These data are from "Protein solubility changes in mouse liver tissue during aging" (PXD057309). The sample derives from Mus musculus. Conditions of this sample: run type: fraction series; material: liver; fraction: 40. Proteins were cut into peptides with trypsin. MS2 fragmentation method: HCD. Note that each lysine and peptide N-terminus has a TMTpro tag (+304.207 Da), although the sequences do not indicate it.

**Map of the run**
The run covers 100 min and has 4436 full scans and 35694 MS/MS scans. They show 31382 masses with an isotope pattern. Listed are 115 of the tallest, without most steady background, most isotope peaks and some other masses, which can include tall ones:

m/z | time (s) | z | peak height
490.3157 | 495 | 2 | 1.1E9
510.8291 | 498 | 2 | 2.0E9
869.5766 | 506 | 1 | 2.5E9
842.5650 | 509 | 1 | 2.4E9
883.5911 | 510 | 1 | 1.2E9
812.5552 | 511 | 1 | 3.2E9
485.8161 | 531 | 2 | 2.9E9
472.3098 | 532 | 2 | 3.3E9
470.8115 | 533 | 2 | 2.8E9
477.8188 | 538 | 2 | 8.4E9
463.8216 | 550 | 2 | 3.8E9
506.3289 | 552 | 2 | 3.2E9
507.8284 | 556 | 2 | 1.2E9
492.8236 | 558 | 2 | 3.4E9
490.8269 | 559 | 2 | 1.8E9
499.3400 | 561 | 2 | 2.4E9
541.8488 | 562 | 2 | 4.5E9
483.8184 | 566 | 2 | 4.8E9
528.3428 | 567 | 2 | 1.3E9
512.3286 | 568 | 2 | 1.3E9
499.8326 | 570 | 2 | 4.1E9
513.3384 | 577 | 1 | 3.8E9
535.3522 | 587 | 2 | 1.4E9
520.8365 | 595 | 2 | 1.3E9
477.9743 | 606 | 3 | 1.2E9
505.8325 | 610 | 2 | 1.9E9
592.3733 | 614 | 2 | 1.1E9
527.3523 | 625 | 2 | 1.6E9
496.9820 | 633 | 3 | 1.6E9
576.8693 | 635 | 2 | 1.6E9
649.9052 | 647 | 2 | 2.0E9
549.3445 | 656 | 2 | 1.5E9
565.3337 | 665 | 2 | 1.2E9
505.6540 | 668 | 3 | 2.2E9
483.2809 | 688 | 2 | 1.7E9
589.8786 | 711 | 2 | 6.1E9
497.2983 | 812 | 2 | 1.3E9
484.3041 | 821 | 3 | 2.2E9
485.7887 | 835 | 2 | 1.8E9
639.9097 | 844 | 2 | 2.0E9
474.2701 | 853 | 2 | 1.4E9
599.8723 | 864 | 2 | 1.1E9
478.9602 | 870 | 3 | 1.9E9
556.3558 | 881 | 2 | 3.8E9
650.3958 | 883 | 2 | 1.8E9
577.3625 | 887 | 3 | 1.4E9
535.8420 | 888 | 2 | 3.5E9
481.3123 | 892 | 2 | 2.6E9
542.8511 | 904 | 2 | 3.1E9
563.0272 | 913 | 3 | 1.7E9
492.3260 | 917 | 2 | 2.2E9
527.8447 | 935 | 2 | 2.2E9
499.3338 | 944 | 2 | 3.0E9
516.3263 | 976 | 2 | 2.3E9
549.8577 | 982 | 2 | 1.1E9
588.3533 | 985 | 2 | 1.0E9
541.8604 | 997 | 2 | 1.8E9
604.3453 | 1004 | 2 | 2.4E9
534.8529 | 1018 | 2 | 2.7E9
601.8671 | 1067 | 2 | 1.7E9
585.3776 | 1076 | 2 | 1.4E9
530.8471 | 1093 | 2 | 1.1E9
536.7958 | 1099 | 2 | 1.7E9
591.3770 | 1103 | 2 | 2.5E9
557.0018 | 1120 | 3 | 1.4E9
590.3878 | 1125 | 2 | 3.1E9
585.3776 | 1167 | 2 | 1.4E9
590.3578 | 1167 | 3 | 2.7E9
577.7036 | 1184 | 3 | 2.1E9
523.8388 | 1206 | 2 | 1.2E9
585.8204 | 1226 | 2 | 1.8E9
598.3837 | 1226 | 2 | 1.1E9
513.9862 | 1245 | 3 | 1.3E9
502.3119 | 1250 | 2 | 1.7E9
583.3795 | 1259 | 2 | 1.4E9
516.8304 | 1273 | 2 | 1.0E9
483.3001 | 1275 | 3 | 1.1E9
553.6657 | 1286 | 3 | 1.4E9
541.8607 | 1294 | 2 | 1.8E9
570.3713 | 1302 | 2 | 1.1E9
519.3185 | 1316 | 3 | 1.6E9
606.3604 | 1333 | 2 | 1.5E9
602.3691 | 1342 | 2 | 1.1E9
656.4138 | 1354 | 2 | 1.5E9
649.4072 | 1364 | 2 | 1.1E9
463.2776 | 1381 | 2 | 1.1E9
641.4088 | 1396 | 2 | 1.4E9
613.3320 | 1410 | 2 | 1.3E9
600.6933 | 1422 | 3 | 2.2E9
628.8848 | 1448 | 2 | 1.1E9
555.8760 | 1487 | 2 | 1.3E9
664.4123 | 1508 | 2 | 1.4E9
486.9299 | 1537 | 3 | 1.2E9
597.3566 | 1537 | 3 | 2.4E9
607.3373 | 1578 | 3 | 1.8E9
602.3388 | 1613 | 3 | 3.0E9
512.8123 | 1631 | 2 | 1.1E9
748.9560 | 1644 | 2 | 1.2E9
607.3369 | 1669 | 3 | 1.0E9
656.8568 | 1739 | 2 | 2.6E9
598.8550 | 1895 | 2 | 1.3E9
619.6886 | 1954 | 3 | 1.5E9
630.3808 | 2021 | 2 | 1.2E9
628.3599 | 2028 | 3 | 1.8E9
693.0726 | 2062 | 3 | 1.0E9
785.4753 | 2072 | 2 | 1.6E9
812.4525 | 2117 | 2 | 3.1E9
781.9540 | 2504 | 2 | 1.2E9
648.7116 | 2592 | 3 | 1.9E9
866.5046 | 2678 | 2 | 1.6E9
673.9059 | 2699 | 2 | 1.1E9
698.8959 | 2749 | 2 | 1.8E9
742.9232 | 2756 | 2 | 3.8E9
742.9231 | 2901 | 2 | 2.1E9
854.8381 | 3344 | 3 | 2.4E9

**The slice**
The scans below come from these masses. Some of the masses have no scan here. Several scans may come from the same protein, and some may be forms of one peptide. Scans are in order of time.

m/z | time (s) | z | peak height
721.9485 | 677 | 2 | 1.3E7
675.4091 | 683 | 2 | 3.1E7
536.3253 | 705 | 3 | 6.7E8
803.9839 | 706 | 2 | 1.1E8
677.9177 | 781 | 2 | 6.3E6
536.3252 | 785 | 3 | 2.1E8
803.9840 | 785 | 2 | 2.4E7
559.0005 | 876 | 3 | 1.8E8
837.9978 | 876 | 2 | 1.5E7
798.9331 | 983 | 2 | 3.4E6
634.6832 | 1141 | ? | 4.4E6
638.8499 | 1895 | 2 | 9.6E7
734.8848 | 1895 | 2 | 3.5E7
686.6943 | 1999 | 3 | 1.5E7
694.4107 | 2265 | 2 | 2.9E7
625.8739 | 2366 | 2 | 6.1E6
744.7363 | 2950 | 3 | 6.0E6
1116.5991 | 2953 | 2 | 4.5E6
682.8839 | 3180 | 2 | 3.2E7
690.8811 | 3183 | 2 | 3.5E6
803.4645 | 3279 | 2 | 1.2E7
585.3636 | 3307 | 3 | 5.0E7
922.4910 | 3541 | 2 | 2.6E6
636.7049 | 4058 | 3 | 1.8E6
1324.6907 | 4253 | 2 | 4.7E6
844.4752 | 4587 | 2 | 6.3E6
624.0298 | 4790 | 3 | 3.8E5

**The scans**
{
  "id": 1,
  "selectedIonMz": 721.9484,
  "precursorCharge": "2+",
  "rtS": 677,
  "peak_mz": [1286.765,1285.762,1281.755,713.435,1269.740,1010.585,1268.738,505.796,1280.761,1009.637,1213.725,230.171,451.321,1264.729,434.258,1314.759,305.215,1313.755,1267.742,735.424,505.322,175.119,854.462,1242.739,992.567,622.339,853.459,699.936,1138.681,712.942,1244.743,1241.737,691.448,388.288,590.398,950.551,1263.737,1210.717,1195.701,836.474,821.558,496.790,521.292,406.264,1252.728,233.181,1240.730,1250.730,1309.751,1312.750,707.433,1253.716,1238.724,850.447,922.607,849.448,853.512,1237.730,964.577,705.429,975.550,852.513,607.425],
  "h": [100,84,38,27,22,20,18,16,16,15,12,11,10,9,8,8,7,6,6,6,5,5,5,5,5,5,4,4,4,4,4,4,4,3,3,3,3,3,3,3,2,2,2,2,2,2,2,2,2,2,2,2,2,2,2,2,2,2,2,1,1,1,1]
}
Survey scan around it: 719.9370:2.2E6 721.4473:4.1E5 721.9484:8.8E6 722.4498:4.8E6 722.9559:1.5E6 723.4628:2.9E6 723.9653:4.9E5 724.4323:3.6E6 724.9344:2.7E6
Labelled peaks: 305.215 whole tag, 406.264 a1, 434.258 b1, 451.321 y1, 496.790 b6++, 505.322 y6++, 521.292 b2, 590.398 y2-NH3, 607.425 y2, 622.339 b3, 691.448 y3-NH3, 707.433 a4, 712.942 p-H2O++, 713.435 p-NH3++, 735.424 b4, 821.558 y4, 836.474 b5, 922.607 y5, 964.577 a6, 975.550 b6-NH3, 992.567 b6, 1009.637 y6
Top candidate: ESTITRK
Chance of being right: 99%
Other possibilities: none found
Source protein: Fatty acid-binding protein 5 (Fabp5, Q05816)

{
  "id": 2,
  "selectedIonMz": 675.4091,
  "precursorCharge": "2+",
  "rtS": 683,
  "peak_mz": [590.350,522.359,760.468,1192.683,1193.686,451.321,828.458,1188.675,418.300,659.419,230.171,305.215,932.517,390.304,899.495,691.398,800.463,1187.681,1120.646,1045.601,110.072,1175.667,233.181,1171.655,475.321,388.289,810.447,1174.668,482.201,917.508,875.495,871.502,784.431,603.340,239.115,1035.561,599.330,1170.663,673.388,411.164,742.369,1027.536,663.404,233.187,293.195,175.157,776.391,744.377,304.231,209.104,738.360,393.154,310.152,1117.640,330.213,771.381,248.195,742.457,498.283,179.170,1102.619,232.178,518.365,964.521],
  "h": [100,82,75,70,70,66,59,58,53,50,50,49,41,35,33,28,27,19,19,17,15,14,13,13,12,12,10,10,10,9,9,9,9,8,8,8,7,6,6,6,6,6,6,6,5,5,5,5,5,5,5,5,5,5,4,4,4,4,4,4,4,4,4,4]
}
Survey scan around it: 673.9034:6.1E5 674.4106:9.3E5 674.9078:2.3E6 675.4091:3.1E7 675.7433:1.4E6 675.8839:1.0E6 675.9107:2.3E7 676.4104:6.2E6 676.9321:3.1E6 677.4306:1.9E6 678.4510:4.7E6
Labelled peaks: 110.072 immonium H, 209.104 int(HA), 239.115 int(TH), 305.215 whole tag, 310.152 int(THA), 390.304 a1, 411.164 int(GDTH), 418.300 b1, 451.321 y1, 475.321 b2, 522.359 y2, 590.350 b3, 659.419 y3, 663.404 a4, 673.388 b4-H2O, 691.398 b4, 742.457 y4-H2O, 760.468 y4, 800.463 a5, 810.447 b5-H2O, 828.458 b5, 871.502 a6, 875.495 y5, 899.495 b6, 932.517 y6
Top candidate: IGDTHAK
Chance of being right: 99%
Other possibilities: none found
Source protein: Extracellular superoxide dismutase [Cu-Zn] (Sod3, O09164)

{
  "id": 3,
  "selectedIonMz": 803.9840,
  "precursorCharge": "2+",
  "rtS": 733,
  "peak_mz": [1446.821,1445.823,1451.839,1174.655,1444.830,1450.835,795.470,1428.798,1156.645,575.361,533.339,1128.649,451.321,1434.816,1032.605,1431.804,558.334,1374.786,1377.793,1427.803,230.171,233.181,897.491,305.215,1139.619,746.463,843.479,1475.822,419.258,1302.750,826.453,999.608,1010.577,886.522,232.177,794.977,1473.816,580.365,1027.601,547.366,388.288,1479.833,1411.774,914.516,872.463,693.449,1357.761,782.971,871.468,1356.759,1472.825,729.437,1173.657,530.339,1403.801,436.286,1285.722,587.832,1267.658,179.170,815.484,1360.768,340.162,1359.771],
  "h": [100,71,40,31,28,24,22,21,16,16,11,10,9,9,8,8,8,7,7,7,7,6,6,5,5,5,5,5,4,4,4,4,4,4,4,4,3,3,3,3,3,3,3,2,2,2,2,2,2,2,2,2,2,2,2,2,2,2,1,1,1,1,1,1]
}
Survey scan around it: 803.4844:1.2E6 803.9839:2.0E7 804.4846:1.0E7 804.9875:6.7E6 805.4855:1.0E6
Labelled peaks: 305.215 whole tag, 340.162 int(PGNA), 419.258 b1, 451.321 y1, 547.366 a2, 558.334 b2-NH3, 575.361 b2, 580.365 y2, 693.449 y3, 729.437 b4, 794.977 p-H2O++, 795.470 p-NH3++, 815.484 a5, 826.453 b5-NH3, 843.479 b5, 886.522 a6, 897.491 b6-NH3, 914.516 b6, 999.608 a7, 1010.577 b7-NH3, 1027.601 b7, 1032.605 y7, 1128.649 a8, 1139.619 b8-NH3, 1156.645 b8
Top candidate: NRPGNALEK
Chance of being right: 99%
Other possibilities: none found
Source protein: Cytochrome b-c1 complex subunit 1, mitochondrial (Uqcrc1, Q9CZ13)

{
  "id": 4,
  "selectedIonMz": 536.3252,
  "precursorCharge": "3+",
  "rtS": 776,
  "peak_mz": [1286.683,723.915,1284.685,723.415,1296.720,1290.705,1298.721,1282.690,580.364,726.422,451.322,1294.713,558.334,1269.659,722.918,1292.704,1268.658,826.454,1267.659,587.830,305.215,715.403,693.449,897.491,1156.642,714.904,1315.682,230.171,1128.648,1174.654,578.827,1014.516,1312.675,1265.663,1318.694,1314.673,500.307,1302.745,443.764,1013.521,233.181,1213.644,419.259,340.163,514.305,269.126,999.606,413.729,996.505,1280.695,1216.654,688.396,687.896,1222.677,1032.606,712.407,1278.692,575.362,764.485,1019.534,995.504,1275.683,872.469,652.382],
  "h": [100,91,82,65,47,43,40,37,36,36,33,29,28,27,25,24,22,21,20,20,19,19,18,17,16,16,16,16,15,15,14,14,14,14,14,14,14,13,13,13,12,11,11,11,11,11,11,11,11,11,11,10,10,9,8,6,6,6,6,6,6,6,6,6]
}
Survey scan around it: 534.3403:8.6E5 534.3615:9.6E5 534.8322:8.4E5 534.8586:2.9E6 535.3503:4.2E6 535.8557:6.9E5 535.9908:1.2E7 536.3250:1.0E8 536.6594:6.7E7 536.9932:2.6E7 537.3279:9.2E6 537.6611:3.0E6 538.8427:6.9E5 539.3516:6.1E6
Same neutral mass as scan 3, in a different charge state. Shared peaks include that scan's b1, b2, b8, y1, y2, y3 and y7.
Labelled peaks: 305.215 whole tag, 413.729 b5-NH3++, 419.259 b1, 451.322 y1, 514.305 b7++, 558.334 b2-NH3, 575.362 b2, 578.827 b8++, 580.364 y2, 693.449 y3, 712.407 b4-NH3, 764.485 y4, 826.454 b5-NH3, 897.491 b6-NH3, 1032.606 y7, 1128.648 a8, 1156.642 b8
Top candidate: NRPGNALEK
Chance of being right: 99%
Other possibilities: none found
Source protein: Cytochrome b-c1 complex subunit 1, mitochondrial (Uqcrc1, Q9CZ13)

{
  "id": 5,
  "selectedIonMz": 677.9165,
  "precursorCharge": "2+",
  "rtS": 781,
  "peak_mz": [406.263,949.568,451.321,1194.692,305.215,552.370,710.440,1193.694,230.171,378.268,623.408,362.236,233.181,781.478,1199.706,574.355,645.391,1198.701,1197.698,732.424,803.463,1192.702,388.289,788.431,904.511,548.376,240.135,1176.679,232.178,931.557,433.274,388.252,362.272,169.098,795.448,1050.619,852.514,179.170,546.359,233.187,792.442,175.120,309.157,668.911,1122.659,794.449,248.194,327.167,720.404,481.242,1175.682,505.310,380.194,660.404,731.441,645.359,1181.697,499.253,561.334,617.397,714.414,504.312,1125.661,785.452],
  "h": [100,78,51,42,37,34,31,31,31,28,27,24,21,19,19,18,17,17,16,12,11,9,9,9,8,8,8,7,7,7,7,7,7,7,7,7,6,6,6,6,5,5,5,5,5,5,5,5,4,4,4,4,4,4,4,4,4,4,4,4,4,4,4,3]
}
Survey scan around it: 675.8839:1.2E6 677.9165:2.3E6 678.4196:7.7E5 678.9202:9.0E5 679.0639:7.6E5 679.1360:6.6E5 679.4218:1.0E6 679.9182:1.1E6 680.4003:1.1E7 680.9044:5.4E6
Labelled peaks: 169.098 int(PA), 240.135 int(PAA), 305.215 whole tag, 327.167 int(PAAS), 378.268 a1, 406.263 b1, 451.321 y1, 499.253 int(PAASAT), 546.359 a3, 552.370 y2, 574.355 b3, 617.397 a4, 623.408 y3, 645.391 b4, 668.911 p-H2O++, 710.440 y4, 714.414 b5-H2O, 732.424 b5, 781.478 y5, 785.452 b6-H2O, 803.463 b6, 852.514 y6, 904.511 b7, 931.557 y7-H2O, 949.568 y7
Top candidate: TPAASATK
Chance of being right: 99%
Other possibilities: none found
Source protein: Nucleolus and neural progenitor protein (Nepro, Q8R2U2)

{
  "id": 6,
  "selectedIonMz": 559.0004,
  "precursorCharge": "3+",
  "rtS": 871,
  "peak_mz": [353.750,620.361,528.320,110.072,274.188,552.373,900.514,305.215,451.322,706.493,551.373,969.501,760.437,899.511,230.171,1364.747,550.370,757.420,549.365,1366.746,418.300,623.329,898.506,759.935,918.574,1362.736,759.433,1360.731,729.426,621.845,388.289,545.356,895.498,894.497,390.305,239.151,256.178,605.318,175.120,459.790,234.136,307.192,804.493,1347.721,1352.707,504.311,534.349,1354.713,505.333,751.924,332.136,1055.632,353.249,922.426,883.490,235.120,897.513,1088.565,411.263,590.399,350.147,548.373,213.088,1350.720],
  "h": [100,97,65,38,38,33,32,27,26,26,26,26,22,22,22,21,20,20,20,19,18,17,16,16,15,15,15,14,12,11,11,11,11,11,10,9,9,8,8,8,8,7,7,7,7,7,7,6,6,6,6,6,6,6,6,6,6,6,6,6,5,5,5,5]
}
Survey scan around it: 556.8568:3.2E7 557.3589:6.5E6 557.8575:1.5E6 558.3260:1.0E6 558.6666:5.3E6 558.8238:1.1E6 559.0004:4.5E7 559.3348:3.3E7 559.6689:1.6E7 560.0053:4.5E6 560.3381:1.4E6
Labelled peaks: 110.072 immonium H, 213.088 int(PD), 235.120 int(HP), 256.178 int(VR), 305.215 whole tag, 350.147 int(DHP), 353.750 y3++, 390.305 a1, 411.263 y4++, 418.300 b1, 451.322 y1, 459.790 y5++, 505.333 b2, 528.320 y6++, 590.399 y2-NH3, 620.361 b3, 706.493 y3, 729.426 a4, 757.420 b4, 804.493 y4-NH3, 918.574 y5, 969.501 b6, 1055.632 y6
Top candidate: LSDHPDVRK
Chance of being right: 99%
Other possibilities: none found
Source protein: Cytosolic 10-formyltetrahydrofolate dehydrogenase (Aldh1l1, Q8R0Y6)

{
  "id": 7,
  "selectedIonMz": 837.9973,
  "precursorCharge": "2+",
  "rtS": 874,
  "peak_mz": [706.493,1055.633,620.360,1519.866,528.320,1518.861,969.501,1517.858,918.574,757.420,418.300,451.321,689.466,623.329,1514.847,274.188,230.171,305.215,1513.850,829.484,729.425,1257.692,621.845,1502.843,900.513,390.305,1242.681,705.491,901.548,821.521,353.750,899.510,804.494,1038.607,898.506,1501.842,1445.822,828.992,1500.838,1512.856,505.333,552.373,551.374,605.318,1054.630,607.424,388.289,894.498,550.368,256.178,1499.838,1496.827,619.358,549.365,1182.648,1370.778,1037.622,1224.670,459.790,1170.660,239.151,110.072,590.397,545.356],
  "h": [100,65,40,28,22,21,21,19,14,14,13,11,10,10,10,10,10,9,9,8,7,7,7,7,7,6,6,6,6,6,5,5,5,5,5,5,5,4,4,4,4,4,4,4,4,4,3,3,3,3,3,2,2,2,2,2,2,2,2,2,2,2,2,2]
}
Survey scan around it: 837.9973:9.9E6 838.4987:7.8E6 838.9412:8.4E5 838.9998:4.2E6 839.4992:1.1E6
The same neutral mass as scan 6, in a different charge state and at about the same time. Shared peaks include scan 6's b4, b6, y1, y3, y5, y5++, y6 and y6++.
Labelled peaks: 110.072 immonium H, 256.178 int(VR), 305.215 whole tag, 390.305 a1, 418.300 b1, 451.321 y1, 459.790 y5++, 505.333 b2, 528.320 y6++, 590.397 y2-NH3, 607.424 y2, 620.360 b3, 689.466 y3-NH3, 706.493 y3, 729.425 a4, 757.420 b4, 804.494 y4-NH3, 821.521 y4, 828.992 p-H2O++, 829.484 p-NH3++, 901.548 y5-NH3, 918.574 y5, 969.501 b6, 1037.622 y6-H2O, 1038.607 y6-NH3, 1055.633 y6, 1170.660 y7, 1224.670 b8, 1257.692 y8
Top candidate: LSDHPDVRK
Chance of being right: 99%
Other possibilities: none found
Source protein: Cytosolic 10-formyltetrahydrofolate dehydrogenase (Aldh1l1, Q8R0Y6)

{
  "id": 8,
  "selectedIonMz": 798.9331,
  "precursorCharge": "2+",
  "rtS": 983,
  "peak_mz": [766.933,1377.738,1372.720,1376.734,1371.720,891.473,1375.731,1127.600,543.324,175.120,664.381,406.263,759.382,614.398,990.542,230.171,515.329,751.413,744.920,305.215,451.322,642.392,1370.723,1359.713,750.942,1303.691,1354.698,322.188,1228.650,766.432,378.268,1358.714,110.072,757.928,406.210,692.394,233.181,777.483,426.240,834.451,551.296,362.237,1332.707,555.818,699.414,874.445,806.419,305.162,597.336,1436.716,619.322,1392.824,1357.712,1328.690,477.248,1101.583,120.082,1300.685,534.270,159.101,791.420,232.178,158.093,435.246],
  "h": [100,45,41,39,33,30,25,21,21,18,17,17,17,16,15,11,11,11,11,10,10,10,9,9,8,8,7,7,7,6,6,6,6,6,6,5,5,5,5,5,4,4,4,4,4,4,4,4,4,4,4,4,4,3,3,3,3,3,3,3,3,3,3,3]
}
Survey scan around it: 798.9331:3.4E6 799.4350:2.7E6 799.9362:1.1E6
Labelled peaks: 110.072 immonium H, 120.082 immonium F, 158.093 y1-NH3, 175.120 y1, 305.162 y2-NH3, 305.215 whole tag, 322.188 y2, 378.268 a1, 406.210 y3-NH3, 406.263 b1, 515.329 a2, 534.270 y4-NH3, 543.324 b2, 551.296 y4, 614.398 a3, 642.392 b3, 664.381 y5, 699.414 b4, 751.413 y6, 766.933 p-CH4SO++, 834.451 y7-CH4SO, 891.473 y8-CH4SO, 990.542 y9-CH4SO, 1127.600 y10-CH4SO
Top candidate: THVGM[Oxidation]SIQTFR
Chance of being right: 99%
Other possibilities: none found
Source protein: Cytosolic 10-formyltetrahydrofolate dehydrogenase (Aldh1l1, Q8R0Y6)

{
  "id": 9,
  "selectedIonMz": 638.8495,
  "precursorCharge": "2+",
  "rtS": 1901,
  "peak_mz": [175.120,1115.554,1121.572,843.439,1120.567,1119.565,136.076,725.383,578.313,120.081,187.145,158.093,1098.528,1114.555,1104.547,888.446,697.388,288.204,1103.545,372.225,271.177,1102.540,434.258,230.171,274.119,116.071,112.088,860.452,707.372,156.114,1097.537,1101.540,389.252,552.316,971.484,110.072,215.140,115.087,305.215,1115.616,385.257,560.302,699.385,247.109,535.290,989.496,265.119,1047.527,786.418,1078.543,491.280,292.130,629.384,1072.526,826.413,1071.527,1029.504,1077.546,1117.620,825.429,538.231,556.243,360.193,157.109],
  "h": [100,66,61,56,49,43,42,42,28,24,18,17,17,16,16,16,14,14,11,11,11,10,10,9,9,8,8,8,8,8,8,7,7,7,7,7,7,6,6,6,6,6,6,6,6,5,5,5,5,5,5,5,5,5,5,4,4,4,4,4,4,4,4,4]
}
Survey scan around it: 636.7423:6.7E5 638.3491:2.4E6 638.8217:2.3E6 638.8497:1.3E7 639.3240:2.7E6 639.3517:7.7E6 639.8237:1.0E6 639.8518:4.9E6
Labelled peaks: 112.088 immonium R-NH3, 120.081 immonium F, 136.076 immonium Y, 157.109 y1-H2O, 158.093 y1-NH3, 175.120 y1, 187.145 int(TL-CO), 215.140 int(TL), 247.109 int(YT-H2O), 265.119 int(YT), 271.177 y2-NH3, 274.119 int(GSF-H2O), 288.204 y2, 292.130 int(GSF), 305.215 whole tag, 372.225 y3-NH3, 389.252 y3, 434.258 b1, 491.280 b2, 535.290 y4-NH3, 552.316 y4, 560.302 b3-H2O, 578.313 b3, 697.388 a4, 699.385 y5, 707.372 b4-H2O, 725.383 b4, 786.418 y6, 825.429 y7-H2O, 826.413 y7-NH3, 843.439 y7, 860.452 a5, 888.446 b5, 971.484 b6-H2O, 989.496 b6
Top candidate: EGSFYTLR
Chance of being right: 99%
Other possibilities: none found
Source protein: UDP-glucuronosyltransferase 1A1 (Ugt1a1, Q63886)

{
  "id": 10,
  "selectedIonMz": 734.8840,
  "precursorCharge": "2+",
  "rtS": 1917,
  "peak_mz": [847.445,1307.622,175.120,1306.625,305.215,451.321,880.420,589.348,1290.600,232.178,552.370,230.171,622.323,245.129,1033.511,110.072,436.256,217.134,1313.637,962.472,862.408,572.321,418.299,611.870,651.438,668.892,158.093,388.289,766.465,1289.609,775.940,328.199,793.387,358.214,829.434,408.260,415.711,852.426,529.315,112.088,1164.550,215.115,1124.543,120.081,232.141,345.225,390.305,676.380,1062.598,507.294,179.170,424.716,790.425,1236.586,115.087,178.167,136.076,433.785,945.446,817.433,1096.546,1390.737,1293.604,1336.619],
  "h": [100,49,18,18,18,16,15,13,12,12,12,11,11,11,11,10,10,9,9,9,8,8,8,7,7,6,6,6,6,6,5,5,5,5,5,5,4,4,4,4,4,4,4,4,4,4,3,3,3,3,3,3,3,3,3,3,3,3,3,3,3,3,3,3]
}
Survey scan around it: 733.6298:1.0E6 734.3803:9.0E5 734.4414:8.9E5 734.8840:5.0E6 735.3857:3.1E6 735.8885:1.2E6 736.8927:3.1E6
Labelled peaks: 112.088 immonium R-NH3, 120.081 immonium F, 158.093 y1-NH3, 175.120 y1, 215.115 y2-NH3, 217.134 int(PF-CO), 232.141 y2, 245.129 int(PF), 305.215 whole tag, 328.199 y3-NH3, 345.225 y3, 358.214 int(PFL), 408.260 a1, 415.711 y9-NH3++, 436.256 b1, 507.294 b2, 572.321 y5-NH3, 589.348 y5, 622.323 b3, 676.380 y6, 790.425 y8, 793.387 b6, 829.434 y9-H2O, 847.445 y9, 852.426 a7, 862.408 b7-H2O, 880.420 b7, 945.446 y10-NH3, 962.472 y10, 1033.511 y11, 1096.546 a9, 1124.543 b9
Top candidate: MADGGGSPFLGR
Chance of being right: 99%
Other possibilities: none found
Source protein: Vinexin (Sorbs3, Q9R1Z8)

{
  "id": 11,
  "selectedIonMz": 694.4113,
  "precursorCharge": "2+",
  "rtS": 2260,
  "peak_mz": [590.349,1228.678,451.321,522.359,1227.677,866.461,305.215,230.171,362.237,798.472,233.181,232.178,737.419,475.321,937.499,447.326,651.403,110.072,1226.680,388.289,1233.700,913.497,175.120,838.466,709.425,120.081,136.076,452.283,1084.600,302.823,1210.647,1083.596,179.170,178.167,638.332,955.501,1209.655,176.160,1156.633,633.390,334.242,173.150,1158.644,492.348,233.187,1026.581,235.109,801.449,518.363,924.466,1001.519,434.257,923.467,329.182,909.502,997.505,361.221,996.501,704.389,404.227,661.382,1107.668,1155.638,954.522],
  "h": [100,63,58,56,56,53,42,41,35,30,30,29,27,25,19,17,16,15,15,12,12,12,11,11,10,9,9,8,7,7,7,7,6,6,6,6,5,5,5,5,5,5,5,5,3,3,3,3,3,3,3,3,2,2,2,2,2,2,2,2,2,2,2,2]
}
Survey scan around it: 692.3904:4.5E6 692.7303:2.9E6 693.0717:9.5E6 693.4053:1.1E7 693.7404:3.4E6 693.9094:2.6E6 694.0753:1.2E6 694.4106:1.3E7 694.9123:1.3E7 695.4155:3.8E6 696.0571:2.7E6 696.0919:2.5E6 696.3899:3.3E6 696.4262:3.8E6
Labelled peaks: 120.081 immonium F, 305.215 whole tag, 334.242 a1, 362.237 b1, 447.326 a2, 451.321 y1, 475.321 b2, 522.359 y2, 590.349 b3, 633.390 y3-H2O, 651.403 y3, 709.425 a4, 737.419 b4, 798.472 y4, 838.466 a5, 866.461 b5, 909.502 a6, 913.497 y5, 937.499 b6, 1026.581 y6
Top candidate: GLDFEAK
Chance of being right: 99%
Other possibilities: none found
Source protein: Cadherin-1 (Cdh1, P09803)

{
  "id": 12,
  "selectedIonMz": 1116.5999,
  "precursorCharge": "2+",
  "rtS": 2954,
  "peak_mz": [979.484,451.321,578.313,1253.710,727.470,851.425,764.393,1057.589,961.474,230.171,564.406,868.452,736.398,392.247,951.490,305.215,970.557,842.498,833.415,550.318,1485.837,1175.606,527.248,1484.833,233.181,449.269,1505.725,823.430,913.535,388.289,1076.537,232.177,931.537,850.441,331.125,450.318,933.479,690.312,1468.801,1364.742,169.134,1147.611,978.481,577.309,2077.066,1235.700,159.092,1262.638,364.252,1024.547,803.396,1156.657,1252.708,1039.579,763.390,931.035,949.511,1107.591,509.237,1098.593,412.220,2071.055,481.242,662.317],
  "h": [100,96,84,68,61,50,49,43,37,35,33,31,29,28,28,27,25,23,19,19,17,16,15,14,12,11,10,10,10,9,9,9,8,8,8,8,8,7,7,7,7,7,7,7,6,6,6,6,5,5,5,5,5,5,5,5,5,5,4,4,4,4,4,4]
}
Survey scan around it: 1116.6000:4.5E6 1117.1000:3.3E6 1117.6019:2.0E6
Labelled peaks: 159.092 immonium W, 305.215 whole tag, 331.125 int(SGAD), 364.252 a1, 392.247 b1, 412.220 int(SQPV), 449.269 b2, 451.321 y1, 527.248 int(PVSGAD), 550.318 a3, 564.406 y2, 578.313 b3, 727.470 y3, 736.398 a4, 764.393 b4, 823.430 a5, 833.415 b5-H2O, 842.498 y4, 851.425 b5, 913.535 y5, 951.490 a6, 961.474 b6-H2O, 970.557 y6, 979.484 b6, 1039.579 y7-H2O, 1057.589 y7, 1076.537 b7, 1107.591 p-H2O++, 1147.611 a8, 1156.657 y8, 1175.606 b8, 1235.700 y9-H2O, 1253.710 y9, 1262.638 b9, 1364.742 y10-NH3, 1468.801 y11, 1505.725 b12
Top candidate: SGEWSQPVSGADYLK
Chance of being right: 99%
Other possibilities: none found
Source protein: Protein transport protein Sec16B (Sec16b, Q91XT4)

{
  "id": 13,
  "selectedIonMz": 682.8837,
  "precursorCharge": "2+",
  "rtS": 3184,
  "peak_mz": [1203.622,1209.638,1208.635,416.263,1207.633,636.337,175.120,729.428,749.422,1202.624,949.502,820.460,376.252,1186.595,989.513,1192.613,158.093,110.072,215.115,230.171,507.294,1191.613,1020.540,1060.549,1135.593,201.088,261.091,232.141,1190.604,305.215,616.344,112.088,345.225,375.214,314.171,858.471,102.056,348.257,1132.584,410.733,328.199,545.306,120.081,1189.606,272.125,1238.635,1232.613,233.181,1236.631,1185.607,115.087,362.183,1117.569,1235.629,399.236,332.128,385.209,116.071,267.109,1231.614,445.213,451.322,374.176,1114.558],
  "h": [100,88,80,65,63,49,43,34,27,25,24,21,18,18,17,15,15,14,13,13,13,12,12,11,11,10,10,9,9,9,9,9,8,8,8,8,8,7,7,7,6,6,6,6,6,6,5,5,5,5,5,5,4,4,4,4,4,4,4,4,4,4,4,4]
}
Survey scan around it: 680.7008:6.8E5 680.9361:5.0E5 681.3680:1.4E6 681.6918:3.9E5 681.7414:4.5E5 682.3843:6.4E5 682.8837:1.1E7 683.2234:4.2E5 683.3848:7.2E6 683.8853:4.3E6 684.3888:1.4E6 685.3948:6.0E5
Labelled peaks: 102.056 immonium E, 112.088 immonium R-NH3, 158.093 y1-NH3, 175.120 y1, 215.115 y2-NH3, 232.141 y2, 272.125 int(AEA), 305.215 whole tag, 314.171 int(EIA), 328.199 y3-NH3, 345.225 y3, 348.257 a1, 374.176 int(MEI), 376.252 b1, 385.209 int(IAEA), 399.236 y4-NH3, 416.263 y4, 445.213 int(MEIA), 507.294 b2, 545.306 y5, 616.344 y6, 636.337 b3, 729.428 y7, 749.422 b4, 820.460 b5, 858.471 y8, 949.502 b6, 989.513 y9, 1020.540 b7
Top candidate: AMEIAEALGR
Chance of being right: 99%
Other possibilities: none found
Source protein: UDP-glucuronosyltransferase 1A1 (Ugt1a1, Q63886) (or a close relative)

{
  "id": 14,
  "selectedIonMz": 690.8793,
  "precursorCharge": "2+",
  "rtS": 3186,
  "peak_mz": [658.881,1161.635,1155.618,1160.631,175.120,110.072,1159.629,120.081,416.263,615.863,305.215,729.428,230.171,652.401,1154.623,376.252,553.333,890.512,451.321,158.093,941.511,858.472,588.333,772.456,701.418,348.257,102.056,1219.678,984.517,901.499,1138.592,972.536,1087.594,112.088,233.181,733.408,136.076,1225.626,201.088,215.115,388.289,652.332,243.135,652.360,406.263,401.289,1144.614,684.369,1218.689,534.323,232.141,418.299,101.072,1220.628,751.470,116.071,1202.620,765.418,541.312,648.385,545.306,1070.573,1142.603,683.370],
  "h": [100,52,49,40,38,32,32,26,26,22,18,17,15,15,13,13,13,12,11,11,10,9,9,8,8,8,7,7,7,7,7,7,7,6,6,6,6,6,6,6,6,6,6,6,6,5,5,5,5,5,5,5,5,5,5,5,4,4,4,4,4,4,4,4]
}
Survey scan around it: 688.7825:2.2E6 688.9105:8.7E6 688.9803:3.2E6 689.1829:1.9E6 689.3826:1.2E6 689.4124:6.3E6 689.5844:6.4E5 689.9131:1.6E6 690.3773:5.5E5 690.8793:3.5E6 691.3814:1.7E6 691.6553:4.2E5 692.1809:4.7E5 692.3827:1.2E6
Against scan 13, this peptide measures about 15.99 Da heavier. Recurring here: scan 13's b1, y1, y2, y4, y5, y7 and y8. Moved by the same mass: scan 13's b3 to 652.332, b4 to 765.418.
Labelled peaks: 102.056 immonium E, 112.088 immonium R-NH3, 158.093 y1-NH3, 175.120 y1, 215.115 y2-NH3, 232.141 y2, 305.215 whole tag, 348.257 a1, 376.252 b1, 416.263 y4, 545.306 y5, 588.333 b3-CH4SO, 652.332 b3, 658.881 p-CH4SO++, 701.418 b4-CH4SO, 729.428 y7, 765.418 b4, 772.456 b5-CH4SO, 858.472 y8, 901.499 b6-CH4SO, 941.511 y9-CH4SO, 972.536 b7-CH4SO
Top candidate: AM[Oxidation]EIAEALGR
Chance of being right: 99%
Other possibilities: none found
Source protein: UDP-glucuronosyltransferase 1A1 (Ugt1a1, Q63886) (or a close relative)

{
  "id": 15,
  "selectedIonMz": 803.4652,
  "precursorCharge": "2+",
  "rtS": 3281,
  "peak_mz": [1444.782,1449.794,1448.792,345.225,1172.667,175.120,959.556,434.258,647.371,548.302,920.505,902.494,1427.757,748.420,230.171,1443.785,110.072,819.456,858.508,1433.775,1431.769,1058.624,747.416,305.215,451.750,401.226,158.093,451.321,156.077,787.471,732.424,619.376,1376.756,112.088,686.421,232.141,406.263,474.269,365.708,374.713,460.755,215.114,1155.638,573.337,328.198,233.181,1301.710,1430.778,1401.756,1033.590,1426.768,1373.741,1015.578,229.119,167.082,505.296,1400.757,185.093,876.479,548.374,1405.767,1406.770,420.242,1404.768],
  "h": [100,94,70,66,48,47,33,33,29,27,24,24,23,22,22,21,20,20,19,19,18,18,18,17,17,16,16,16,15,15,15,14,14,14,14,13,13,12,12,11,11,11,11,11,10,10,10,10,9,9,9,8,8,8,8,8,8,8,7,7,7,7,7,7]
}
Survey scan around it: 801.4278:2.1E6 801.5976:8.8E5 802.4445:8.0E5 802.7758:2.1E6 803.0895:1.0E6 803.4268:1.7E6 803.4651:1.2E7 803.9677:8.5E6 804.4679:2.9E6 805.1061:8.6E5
Labelled peaks: 112.088 immonium R-NH3, 158.093 y1-NH3, 175.120 y1, 215.114 y2-NH3, 229.119 int(VE), 232.141 y2, 305.215 whole tag, 328.198 y3-NH3, 345.225 y3, 406.263 a1, 434.258 b1, 474.269 y4, 548.302 b2, 573.337 y5, 619.376 a3, 647.371 b3, 686.421 y6, 748.420 b4, 787.471 y7, 819.456 b5, 858.508 y8, 902.494 b6-H2O, 920.505 b6, 959.556 y9, 1015.578 b7-H2O, 1033.590 b7, 1058.624 y10, 1155.638 y11-NH3, 1172.667 y11
Top candidate: ENVTATLVELGR
Chance of being right: 99%
Other possibilities: none found
Source protein: UDP-glucuronosyltransferase 1A1 (Ugt1a1, Q63886)

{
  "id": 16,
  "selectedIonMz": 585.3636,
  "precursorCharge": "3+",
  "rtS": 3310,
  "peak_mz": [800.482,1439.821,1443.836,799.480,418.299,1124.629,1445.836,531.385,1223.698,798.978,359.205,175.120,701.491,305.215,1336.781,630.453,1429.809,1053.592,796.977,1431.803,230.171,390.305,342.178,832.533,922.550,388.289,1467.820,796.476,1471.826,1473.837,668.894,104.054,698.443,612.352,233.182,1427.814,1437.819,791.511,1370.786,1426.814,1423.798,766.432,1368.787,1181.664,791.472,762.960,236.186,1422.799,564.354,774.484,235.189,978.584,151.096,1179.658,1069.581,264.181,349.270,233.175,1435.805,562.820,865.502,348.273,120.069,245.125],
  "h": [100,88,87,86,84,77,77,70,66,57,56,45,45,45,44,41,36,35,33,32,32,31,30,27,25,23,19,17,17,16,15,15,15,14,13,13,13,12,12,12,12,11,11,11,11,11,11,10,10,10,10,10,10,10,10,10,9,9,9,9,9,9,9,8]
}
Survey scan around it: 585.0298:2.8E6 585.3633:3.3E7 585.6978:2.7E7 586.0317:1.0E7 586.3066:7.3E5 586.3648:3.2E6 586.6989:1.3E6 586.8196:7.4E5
Labelled peaks: 104.054 immonium M, 175.120 y1, 245.125 y2-NH3, 305.215 whole tag, 342.178 y3-NH3, 359.205 y3, 390.305 a1, 418.299 b1, 531.385 b2, 562.820 y7++, 564.354 int(MK), 612.352 y8++, 630.453 b3, 668.894 y9++, 698.443 b7++, 701.491 b4, 766.432 int(AMMK), 774.484 y4-NH3, 791.511 y4, 832.533 b5, 922.550 y5, 1053.592 y6, 1124.629 y7, 1223.698 y8, 1336.781 y9
Top candidate: LIVAMMKPSR
Chance of being right: 99%
Other possibilities: none found
Source protein: Annexin A5 (Anxa5, P48036)

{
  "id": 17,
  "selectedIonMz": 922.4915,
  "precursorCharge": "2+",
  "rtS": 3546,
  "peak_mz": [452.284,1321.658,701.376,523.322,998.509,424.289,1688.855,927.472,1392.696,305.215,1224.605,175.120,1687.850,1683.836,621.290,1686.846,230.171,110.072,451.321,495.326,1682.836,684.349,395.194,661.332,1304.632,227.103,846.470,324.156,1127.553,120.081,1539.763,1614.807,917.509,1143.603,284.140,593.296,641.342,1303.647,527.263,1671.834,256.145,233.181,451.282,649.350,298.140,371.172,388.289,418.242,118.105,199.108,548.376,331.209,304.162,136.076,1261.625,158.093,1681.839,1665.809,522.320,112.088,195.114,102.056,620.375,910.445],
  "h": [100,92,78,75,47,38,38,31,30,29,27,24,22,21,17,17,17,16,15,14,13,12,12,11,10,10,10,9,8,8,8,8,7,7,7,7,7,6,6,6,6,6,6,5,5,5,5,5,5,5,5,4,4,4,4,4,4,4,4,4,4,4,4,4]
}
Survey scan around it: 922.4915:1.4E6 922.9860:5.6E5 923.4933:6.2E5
Labelled peaks: 102.056 immonium E, 112.088 immonium R-NH3, 120.081 immonium F, 158.093 y1-NH3, 175.120 y1, 195.114 int(PP), 199.108 int(PE-CO), 227.103 int(PE), 256.145 int(PW-CO), 284.140 int(PW), 298.140 int(PEA), 305.215 whole tag, 324.156 int(PPE), 331.209 y3, 371.172 int(PWS), 395.194 int(APPE), 418.242 y4, 424.289 a1, 452.284 b1, 495.326 a2, 523.322 b2, 527.263 int(PWSGV), 620.375 b3, 621.290 int(PPEAPE), 661.332 y12++, 684.349 y6-NH3, 701.376 y6, 846.470 b5, 910.445 y8-NH3, 917.509 b6, 927.472 y8, 998.509 y9, 1127.553 y10, 1143.603 b8, 1224.605 y11, 1303.647 y12-H2O, 1304.632 y12-NH3, 1321.658 y12, 1392.696 y13
Top candidate: FAPPEAPEPWSGVR
Chance of being right: 99%
Other possibilities: none found
Source protein: Pyrethroid hydrolase Ces2e (Ces2e, Q8BK48) (or a close relative)

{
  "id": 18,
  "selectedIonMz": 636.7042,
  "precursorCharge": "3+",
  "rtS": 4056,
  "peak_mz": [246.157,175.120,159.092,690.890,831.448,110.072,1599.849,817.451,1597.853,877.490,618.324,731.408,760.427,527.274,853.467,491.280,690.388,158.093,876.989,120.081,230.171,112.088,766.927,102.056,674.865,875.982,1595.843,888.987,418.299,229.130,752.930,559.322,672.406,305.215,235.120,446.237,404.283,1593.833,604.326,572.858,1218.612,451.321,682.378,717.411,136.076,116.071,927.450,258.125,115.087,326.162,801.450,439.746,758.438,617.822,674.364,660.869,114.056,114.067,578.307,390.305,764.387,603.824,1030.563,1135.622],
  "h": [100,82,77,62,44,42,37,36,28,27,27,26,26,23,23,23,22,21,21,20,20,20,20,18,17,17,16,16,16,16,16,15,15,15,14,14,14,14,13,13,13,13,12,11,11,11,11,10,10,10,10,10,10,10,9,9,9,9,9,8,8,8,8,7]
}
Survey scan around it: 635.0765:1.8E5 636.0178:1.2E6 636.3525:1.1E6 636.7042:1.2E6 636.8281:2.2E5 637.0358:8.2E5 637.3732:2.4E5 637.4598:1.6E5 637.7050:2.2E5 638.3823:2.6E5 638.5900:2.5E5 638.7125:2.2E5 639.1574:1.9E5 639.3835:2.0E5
Labelled peaks: 112.088 immonium R-NH3, 120.081 immonium F, 136.076 immonium Y, 158.093 y1-NH3, 159.092 immonium W, 175.120 y1, 229.130 y2-NH3, 246.157 y2, 305.215 whole tag, 390.305 a1, 418.299 b1, 572.858 b4++, 578.307 y5, 758.438 b7++, 764.387 y6, 927.450 y7
Top candidate: IMKYWANFAR
Chance of being right: 99%
Other possibilities: none found
Source protein: Pyrethroid hydrolase Ces2e (Ces2e, Q8BK48)

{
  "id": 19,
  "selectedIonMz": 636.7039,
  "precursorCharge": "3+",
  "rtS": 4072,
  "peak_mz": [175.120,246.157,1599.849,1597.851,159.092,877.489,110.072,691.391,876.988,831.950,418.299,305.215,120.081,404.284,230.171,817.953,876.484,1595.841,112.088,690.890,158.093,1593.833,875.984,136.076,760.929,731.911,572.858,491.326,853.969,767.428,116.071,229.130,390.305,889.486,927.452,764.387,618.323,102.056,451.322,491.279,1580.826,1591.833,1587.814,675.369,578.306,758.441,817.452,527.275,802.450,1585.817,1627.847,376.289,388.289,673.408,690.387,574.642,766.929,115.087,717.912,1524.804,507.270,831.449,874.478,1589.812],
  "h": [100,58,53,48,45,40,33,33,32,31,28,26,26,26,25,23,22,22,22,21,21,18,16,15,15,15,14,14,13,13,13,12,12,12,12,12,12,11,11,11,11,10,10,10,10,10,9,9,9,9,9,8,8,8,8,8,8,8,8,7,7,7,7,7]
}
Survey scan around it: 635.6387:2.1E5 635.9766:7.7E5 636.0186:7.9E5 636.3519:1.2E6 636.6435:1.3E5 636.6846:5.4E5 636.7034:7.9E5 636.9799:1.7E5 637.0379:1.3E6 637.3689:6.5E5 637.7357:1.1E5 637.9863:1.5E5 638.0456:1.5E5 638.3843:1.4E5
Same precursor as scan 18 and at about the same time. Recurring here: that scan's b1, b4++, b7++, y1, y2, y5, y6 and y7.
Labelled peaks: 112.088 immonium R-NH3, 120.081 immonium F, 136.076 immonium Y, 158.093 y1-NH3, 159.092 immonium W, 175.120 y1, 229.130 y2-NH3, 246.157 y2, 305.215 whole tag, 390.305 a1, 418.299 b1, 491.326 b3++, 507.270 y4, 572.858 b4++, 578.306 y5, 758.441 b7++, 764.387 y6, 927.452 y7
Top candidate: IMKYWANFAR
Chance of being right: 99%
Other possibilities: none found
Source protein: Pyrethroid hydrolase Ces2e (Ces2e, Q8BK48)

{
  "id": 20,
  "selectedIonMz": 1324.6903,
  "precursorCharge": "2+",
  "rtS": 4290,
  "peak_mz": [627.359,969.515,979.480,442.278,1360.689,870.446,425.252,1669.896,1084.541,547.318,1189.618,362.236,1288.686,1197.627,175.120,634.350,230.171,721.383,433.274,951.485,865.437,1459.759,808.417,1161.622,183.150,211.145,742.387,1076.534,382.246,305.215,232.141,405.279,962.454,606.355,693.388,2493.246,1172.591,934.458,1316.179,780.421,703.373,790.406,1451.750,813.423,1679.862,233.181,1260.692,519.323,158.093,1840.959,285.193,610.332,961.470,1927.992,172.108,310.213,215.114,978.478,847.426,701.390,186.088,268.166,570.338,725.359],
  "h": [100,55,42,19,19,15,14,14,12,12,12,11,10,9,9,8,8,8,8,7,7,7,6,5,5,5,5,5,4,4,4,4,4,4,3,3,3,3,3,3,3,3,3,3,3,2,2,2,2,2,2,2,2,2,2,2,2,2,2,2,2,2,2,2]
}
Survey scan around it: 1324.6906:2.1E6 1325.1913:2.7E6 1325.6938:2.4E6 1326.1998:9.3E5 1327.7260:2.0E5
Labelled peaks: 158.093 y1-NH3, 175.120 y1, 183.150 int(PL-CO), 186.088 int(AN), 211.145 int(PL), 215.114 y2-NH3, 232.141 y2, 268.166 int(PLG), 305.215 whole tag, 310.213 int(PLV), 362.236 b1, 405.279 a2, 425.252 y4-NH3, 433.274 b2, 442.278 y4, 519.323 a3, 547.318 b3, 570.338 y5, 606.355 a4, 610.332 y6-NH3, 627.359 y6, 634.350 b4, 693.388 a5, 701.390 int(PLVYLD), 703.373 b5-H2O, 721.383 b5, 725.359 y7-NH3, 742.387 y7, 780.421 a6, 790.406 b6-H2O, 808.417 b6, 813.423 y8, 847.426 b7-H2O, 865.437 b7, 870.446 y9, 951.485 a8, 961.470 b8-H2O, 962.454 b8-NH3, 969.515 y10, 979.480 b8, 1076.534 b9, 1084.541 y11, 1161.622 a10, 1172.591 b10-NH3, 1189.618 b10, 1197.627 y12, 1260.692 a11, 1288.686 b11, 1316.179 p-NH3++, 1360.689 y13, 1451.750 b12, 1459.759 y14, 1669.896 y16, 1679.862 b14, 1840.959 y18, 1927.992 y19
Top candidate: GANSSSGNPLVYLDVGADGQPLGR
Chance of being right: 99%
Other possibilities: none found
Source protein: Peptidyl-prolyl cis-trans isomerase F, mitochondrial (Ppif, Q99KR7)

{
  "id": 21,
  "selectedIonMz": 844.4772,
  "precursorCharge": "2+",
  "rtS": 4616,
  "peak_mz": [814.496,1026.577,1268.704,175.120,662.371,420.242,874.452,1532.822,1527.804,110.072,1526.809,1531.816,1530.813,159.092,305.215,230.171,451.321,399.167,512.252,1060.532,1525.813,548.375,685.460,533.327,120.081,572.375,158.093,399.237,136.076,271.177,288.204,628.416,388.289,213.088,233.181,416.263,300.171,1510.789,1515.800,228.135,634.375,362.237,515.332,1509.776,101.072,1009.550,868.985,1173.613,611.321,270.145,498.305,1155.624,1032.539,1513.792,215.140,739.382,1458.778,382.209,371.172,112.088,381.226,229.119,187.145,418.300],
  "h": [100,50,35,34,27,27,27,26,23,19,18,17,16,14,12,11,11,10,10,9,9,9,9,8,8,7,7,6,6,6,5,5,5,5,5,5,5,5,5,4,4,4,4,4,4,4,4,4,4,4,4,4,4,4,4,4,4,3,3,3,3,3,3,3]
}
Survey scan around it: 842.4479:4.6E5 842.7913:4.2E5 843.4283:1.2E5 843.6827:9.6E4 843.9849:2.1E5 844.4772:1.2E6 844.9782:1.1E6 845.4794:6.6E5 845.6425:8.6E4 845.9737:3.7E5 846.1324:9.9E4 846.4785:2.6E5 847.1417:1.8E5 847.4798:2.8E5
Labelled peaks: 101.072 immonium Q, 112.088 immonium R-NH3, 158.093 y1-NH3, 159.092 immonium W, 175.120 y1, 213.088 int(PD), 228.135 int(VQ), 271.177 y2-NH3, 288.204 y2, 300.171 int(WL), 305.215 whole tag, 399.167 int(PDW), 399.237 y3-NH3, 416.263 y3, 420.242 b1, 498.305 y4-NH3, 512.252 int(PDWL), 515.332 y4, 533.327 b2, 611.321 int(PDWLV), 628.416 y5, 634.375 a3, 662.371 b3, 739.382 int(PDWLVQ), 814.496 y6, 874.452 b5, 1009.550 y8-NH3, 1026.577 y8, 1032.539 a6, 1060.532 b6, 1155.624 y9, 1173.613 b7, 1268.704 y10
Top candidate: DLEPDWLVQLR
Chance of being right: 99%
Other possibilities: none found
Source protein: Protein transport protein Sec16B (Sec16b, Q91XT4)

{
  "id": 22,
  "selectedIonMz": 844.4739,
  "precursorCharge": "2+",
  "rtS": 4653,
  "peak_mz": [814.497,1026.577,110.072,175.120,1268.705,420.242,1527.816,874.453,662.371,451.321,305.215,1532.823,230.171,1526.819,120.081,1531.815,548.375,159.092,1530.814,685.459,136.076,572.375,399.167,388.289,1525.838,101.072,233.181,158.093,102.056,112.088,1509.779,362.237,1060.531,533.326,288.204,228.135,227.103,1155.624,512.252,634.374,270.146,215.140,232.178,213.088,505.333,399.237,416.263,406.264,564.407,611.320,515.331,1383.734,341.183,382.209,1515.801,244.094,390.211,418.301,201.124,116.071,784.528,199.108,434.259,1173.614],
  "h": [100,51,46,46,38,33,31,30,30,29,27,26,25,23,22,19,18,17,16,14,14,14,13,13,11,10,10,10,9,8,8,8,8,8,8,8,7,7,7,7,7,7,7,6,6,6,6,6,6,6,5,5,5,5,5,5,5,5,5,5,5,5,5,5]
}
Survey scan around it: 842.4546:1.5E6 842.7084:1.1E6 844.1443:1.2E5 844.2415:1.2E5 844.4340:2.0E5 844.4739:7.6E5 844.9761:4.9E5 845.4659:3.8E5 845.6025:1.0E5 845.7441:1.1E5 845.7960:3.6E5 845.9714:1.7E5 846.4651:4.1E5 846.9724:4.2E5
Same precursor as scan 21. The peaks in common include scan 21's y1, y2, y3, y4, y6, y8, y9 and y10.
Labelled peaks: 101.072 immonium Q, 102.056 immonium E, 112.088 immonium R-NH3, 158.093 y1-NH3, 159.092 immonium W, 175.120 y1, 199.108 int(EP-CO), 213.088 int(PD), 227.103 int(EP), 228.135 int(VQ), 288.204 y2, 305.215 whole tag, 399.167 int(PDW), 399.237 y3-NH3, 416.263 y3, 420.242 b1, 505.333 a2, 512.252 int(PDWL), 515.331 y4, 533.326 b2, 611.320 int(PDWLV), 634.374 a3, 662.371 b3, 814.497 y6, 874.453 b5, 1026.577 y8, 1060.531 b6, 1155.624 y9, 1173.614 b7, 1268.705 y10
Top candidate: DLEPDWLVQLR
Chance of being right: 99%
Other possibilities: none found
Source protein: Protein transport protein Sec16B (Sec16b, Q91XT4)

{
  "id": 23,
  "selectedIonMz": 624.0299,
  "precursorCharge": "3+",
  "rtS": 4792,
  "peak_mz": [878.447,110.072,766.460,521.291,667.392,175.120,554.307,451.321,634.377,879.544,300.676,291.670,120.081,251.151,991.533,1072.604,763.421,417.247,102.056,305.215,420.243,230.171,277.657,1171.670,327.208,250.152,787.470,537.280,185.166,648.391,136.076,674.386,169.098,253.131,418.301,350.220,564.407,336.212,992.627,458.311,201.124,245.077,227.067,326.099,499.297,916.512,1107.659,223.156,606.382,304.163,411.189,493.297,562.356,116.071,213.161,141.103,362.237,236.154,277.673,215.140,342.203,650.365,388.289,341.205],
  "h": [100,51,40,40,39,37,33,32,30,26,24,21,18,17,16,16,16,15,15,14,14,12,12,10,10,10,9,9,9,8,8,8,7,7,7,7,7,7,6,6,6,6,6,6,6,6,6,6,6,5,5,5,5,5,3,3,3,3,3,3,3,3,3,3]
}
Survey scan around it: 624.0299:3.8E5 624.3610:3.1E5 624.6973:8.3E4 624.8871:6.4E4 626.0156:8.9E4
Labelled peaks: 102.056 immonium E, 110.072 immonium H, 175.120 y1, 185.166 int(LV-CO), 213.161 int(LV), 215.140 int(TI), 223.156 int(LH-CO), 227.067 int(ED-H2O), 245.077 int(ED), 251.151 int(LH), 277.657 y4++, 304.163 y2, 305.215 whole tag, 342.203 int(DIL), 350.220 int(VLH), 417.247 y3, 420.243 b1, 493.297 a2, 521.291 b2, 537.280 y4-NH3, 554.307 y4, 606.382 a3, 634.377 b3, 650.365 y5-NH3, 667.392 y5, 763.421 b4, 766.460 y6, 878.447 b5, 879.544 y7, 991.533 b6, 992.627 y8, 1107.659 y9
Top candidate: DTIEDILVLHLER
Chance of being right: 99%
Other possibilities: none found
Source protein: Type II inositol 1,4,5-trisphosphate 5-phosphatase (Inpp5b, Q8K337)

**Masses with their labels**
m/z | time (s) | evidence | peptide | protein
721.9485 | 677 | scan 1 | ESTITRK | Fabp5
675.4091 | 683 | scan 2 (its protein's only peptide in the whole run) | IGDTHAK | Sod3 (rests on one peptide)
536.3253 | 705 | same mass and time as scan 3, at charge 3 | NRPGNALEK | Uqcrc1
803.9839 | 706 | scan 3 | NRPGNALEK | Uqcrc1
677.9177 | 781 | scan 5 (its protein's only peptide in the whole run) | TPAASATK | Nepro (rests on one peptide)
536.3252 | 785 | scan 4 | NRPGNALEK | Uqcrc1
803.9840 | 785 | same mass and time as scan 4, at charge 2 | NRPGNALEK | Uqcrc1
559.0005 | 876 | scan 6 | LSDHPDVRK | Aldh1l1
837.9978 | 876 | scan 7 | LSDHPDVRK | Aldh1l1
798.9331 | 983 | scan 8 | THVGM[Oxidation]SIQTFR | Aldh1l1
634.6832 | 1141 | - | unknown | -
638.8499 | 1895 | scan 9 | EGSFYTLR | Ugt1a1
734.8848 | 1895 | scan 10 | MADGGGSPFLGR | Sorbs3
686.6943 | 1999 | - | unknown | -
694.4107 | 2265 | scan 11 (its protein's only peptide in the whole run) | GLDFEAK | Cdh1 (rests on one peptide)
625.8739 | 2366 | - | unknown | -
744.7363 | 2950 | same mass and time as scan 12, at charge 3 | SGEWSQPVSGADYLK | Sec16b
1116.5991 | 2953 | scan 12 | SGEWSQPVSGADYLK | Sec16b
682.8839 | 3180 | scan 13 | AMEIAEALGR | Ugt1a1 (or a close relative)
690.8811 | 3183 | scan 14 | AM[Oxidation]EIAEALGR | Ugt1a1 (or a close relative)
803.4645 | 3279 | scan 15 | ENVTATLVELGR | Ugt1a1
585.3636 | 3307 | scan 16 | LIVAMMKPSR | Anxa5
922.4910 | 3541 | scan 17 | FAPPEAPEPWSGVR | Ces2e (or a close relative)
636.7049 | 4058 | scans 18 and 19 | IMKYWANFAR | Ces2e
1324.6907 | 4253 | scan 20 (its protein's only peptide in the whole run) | GANSSSGNPLVYLDVGADGQPLGR | Ppif (rests on one peptide)
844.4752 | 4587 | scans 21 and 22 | DLEPDWLVQLR | Sec16b
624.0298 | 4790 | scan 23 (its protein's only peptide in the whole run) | DTIEDILVLHLER | Inpp5b (rests on one peptide)

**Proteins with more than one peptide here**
- Scans 6, 7 and 8: 2 peptides of Cytosolic 10-formyltetrahydrofolate dehydrogenase (Aldh1l1, Q8R0Y6). These scans cover residues 521-531 and 637-645 of its 902 residues.
- Scans 9, 13, 14 and 15: 3 peptides of UDP-glucuronosyltransferase 1A1 (Ugt1a1, Q63886). These scans cover residues 72-79, 88-99 and 321-330 of its 535 residues. 1 of the peptides could also come from a close relative.
- Scans 12, 21 and 22: 2 peptides of Protein transport protein Sec16B (Sec16b, Q91XT4). These scans cover residues 70-84 and 687-697 of its 1051 residues.
- Scans 17, 18 and 19: 2 peptides of Pyrethroid hydrolase Ces2e (Ces2e, Q8BK48). These scans cover residues 73-86 and 487-496 of its 559 residues. 1 of the peptides could also come from a close relative.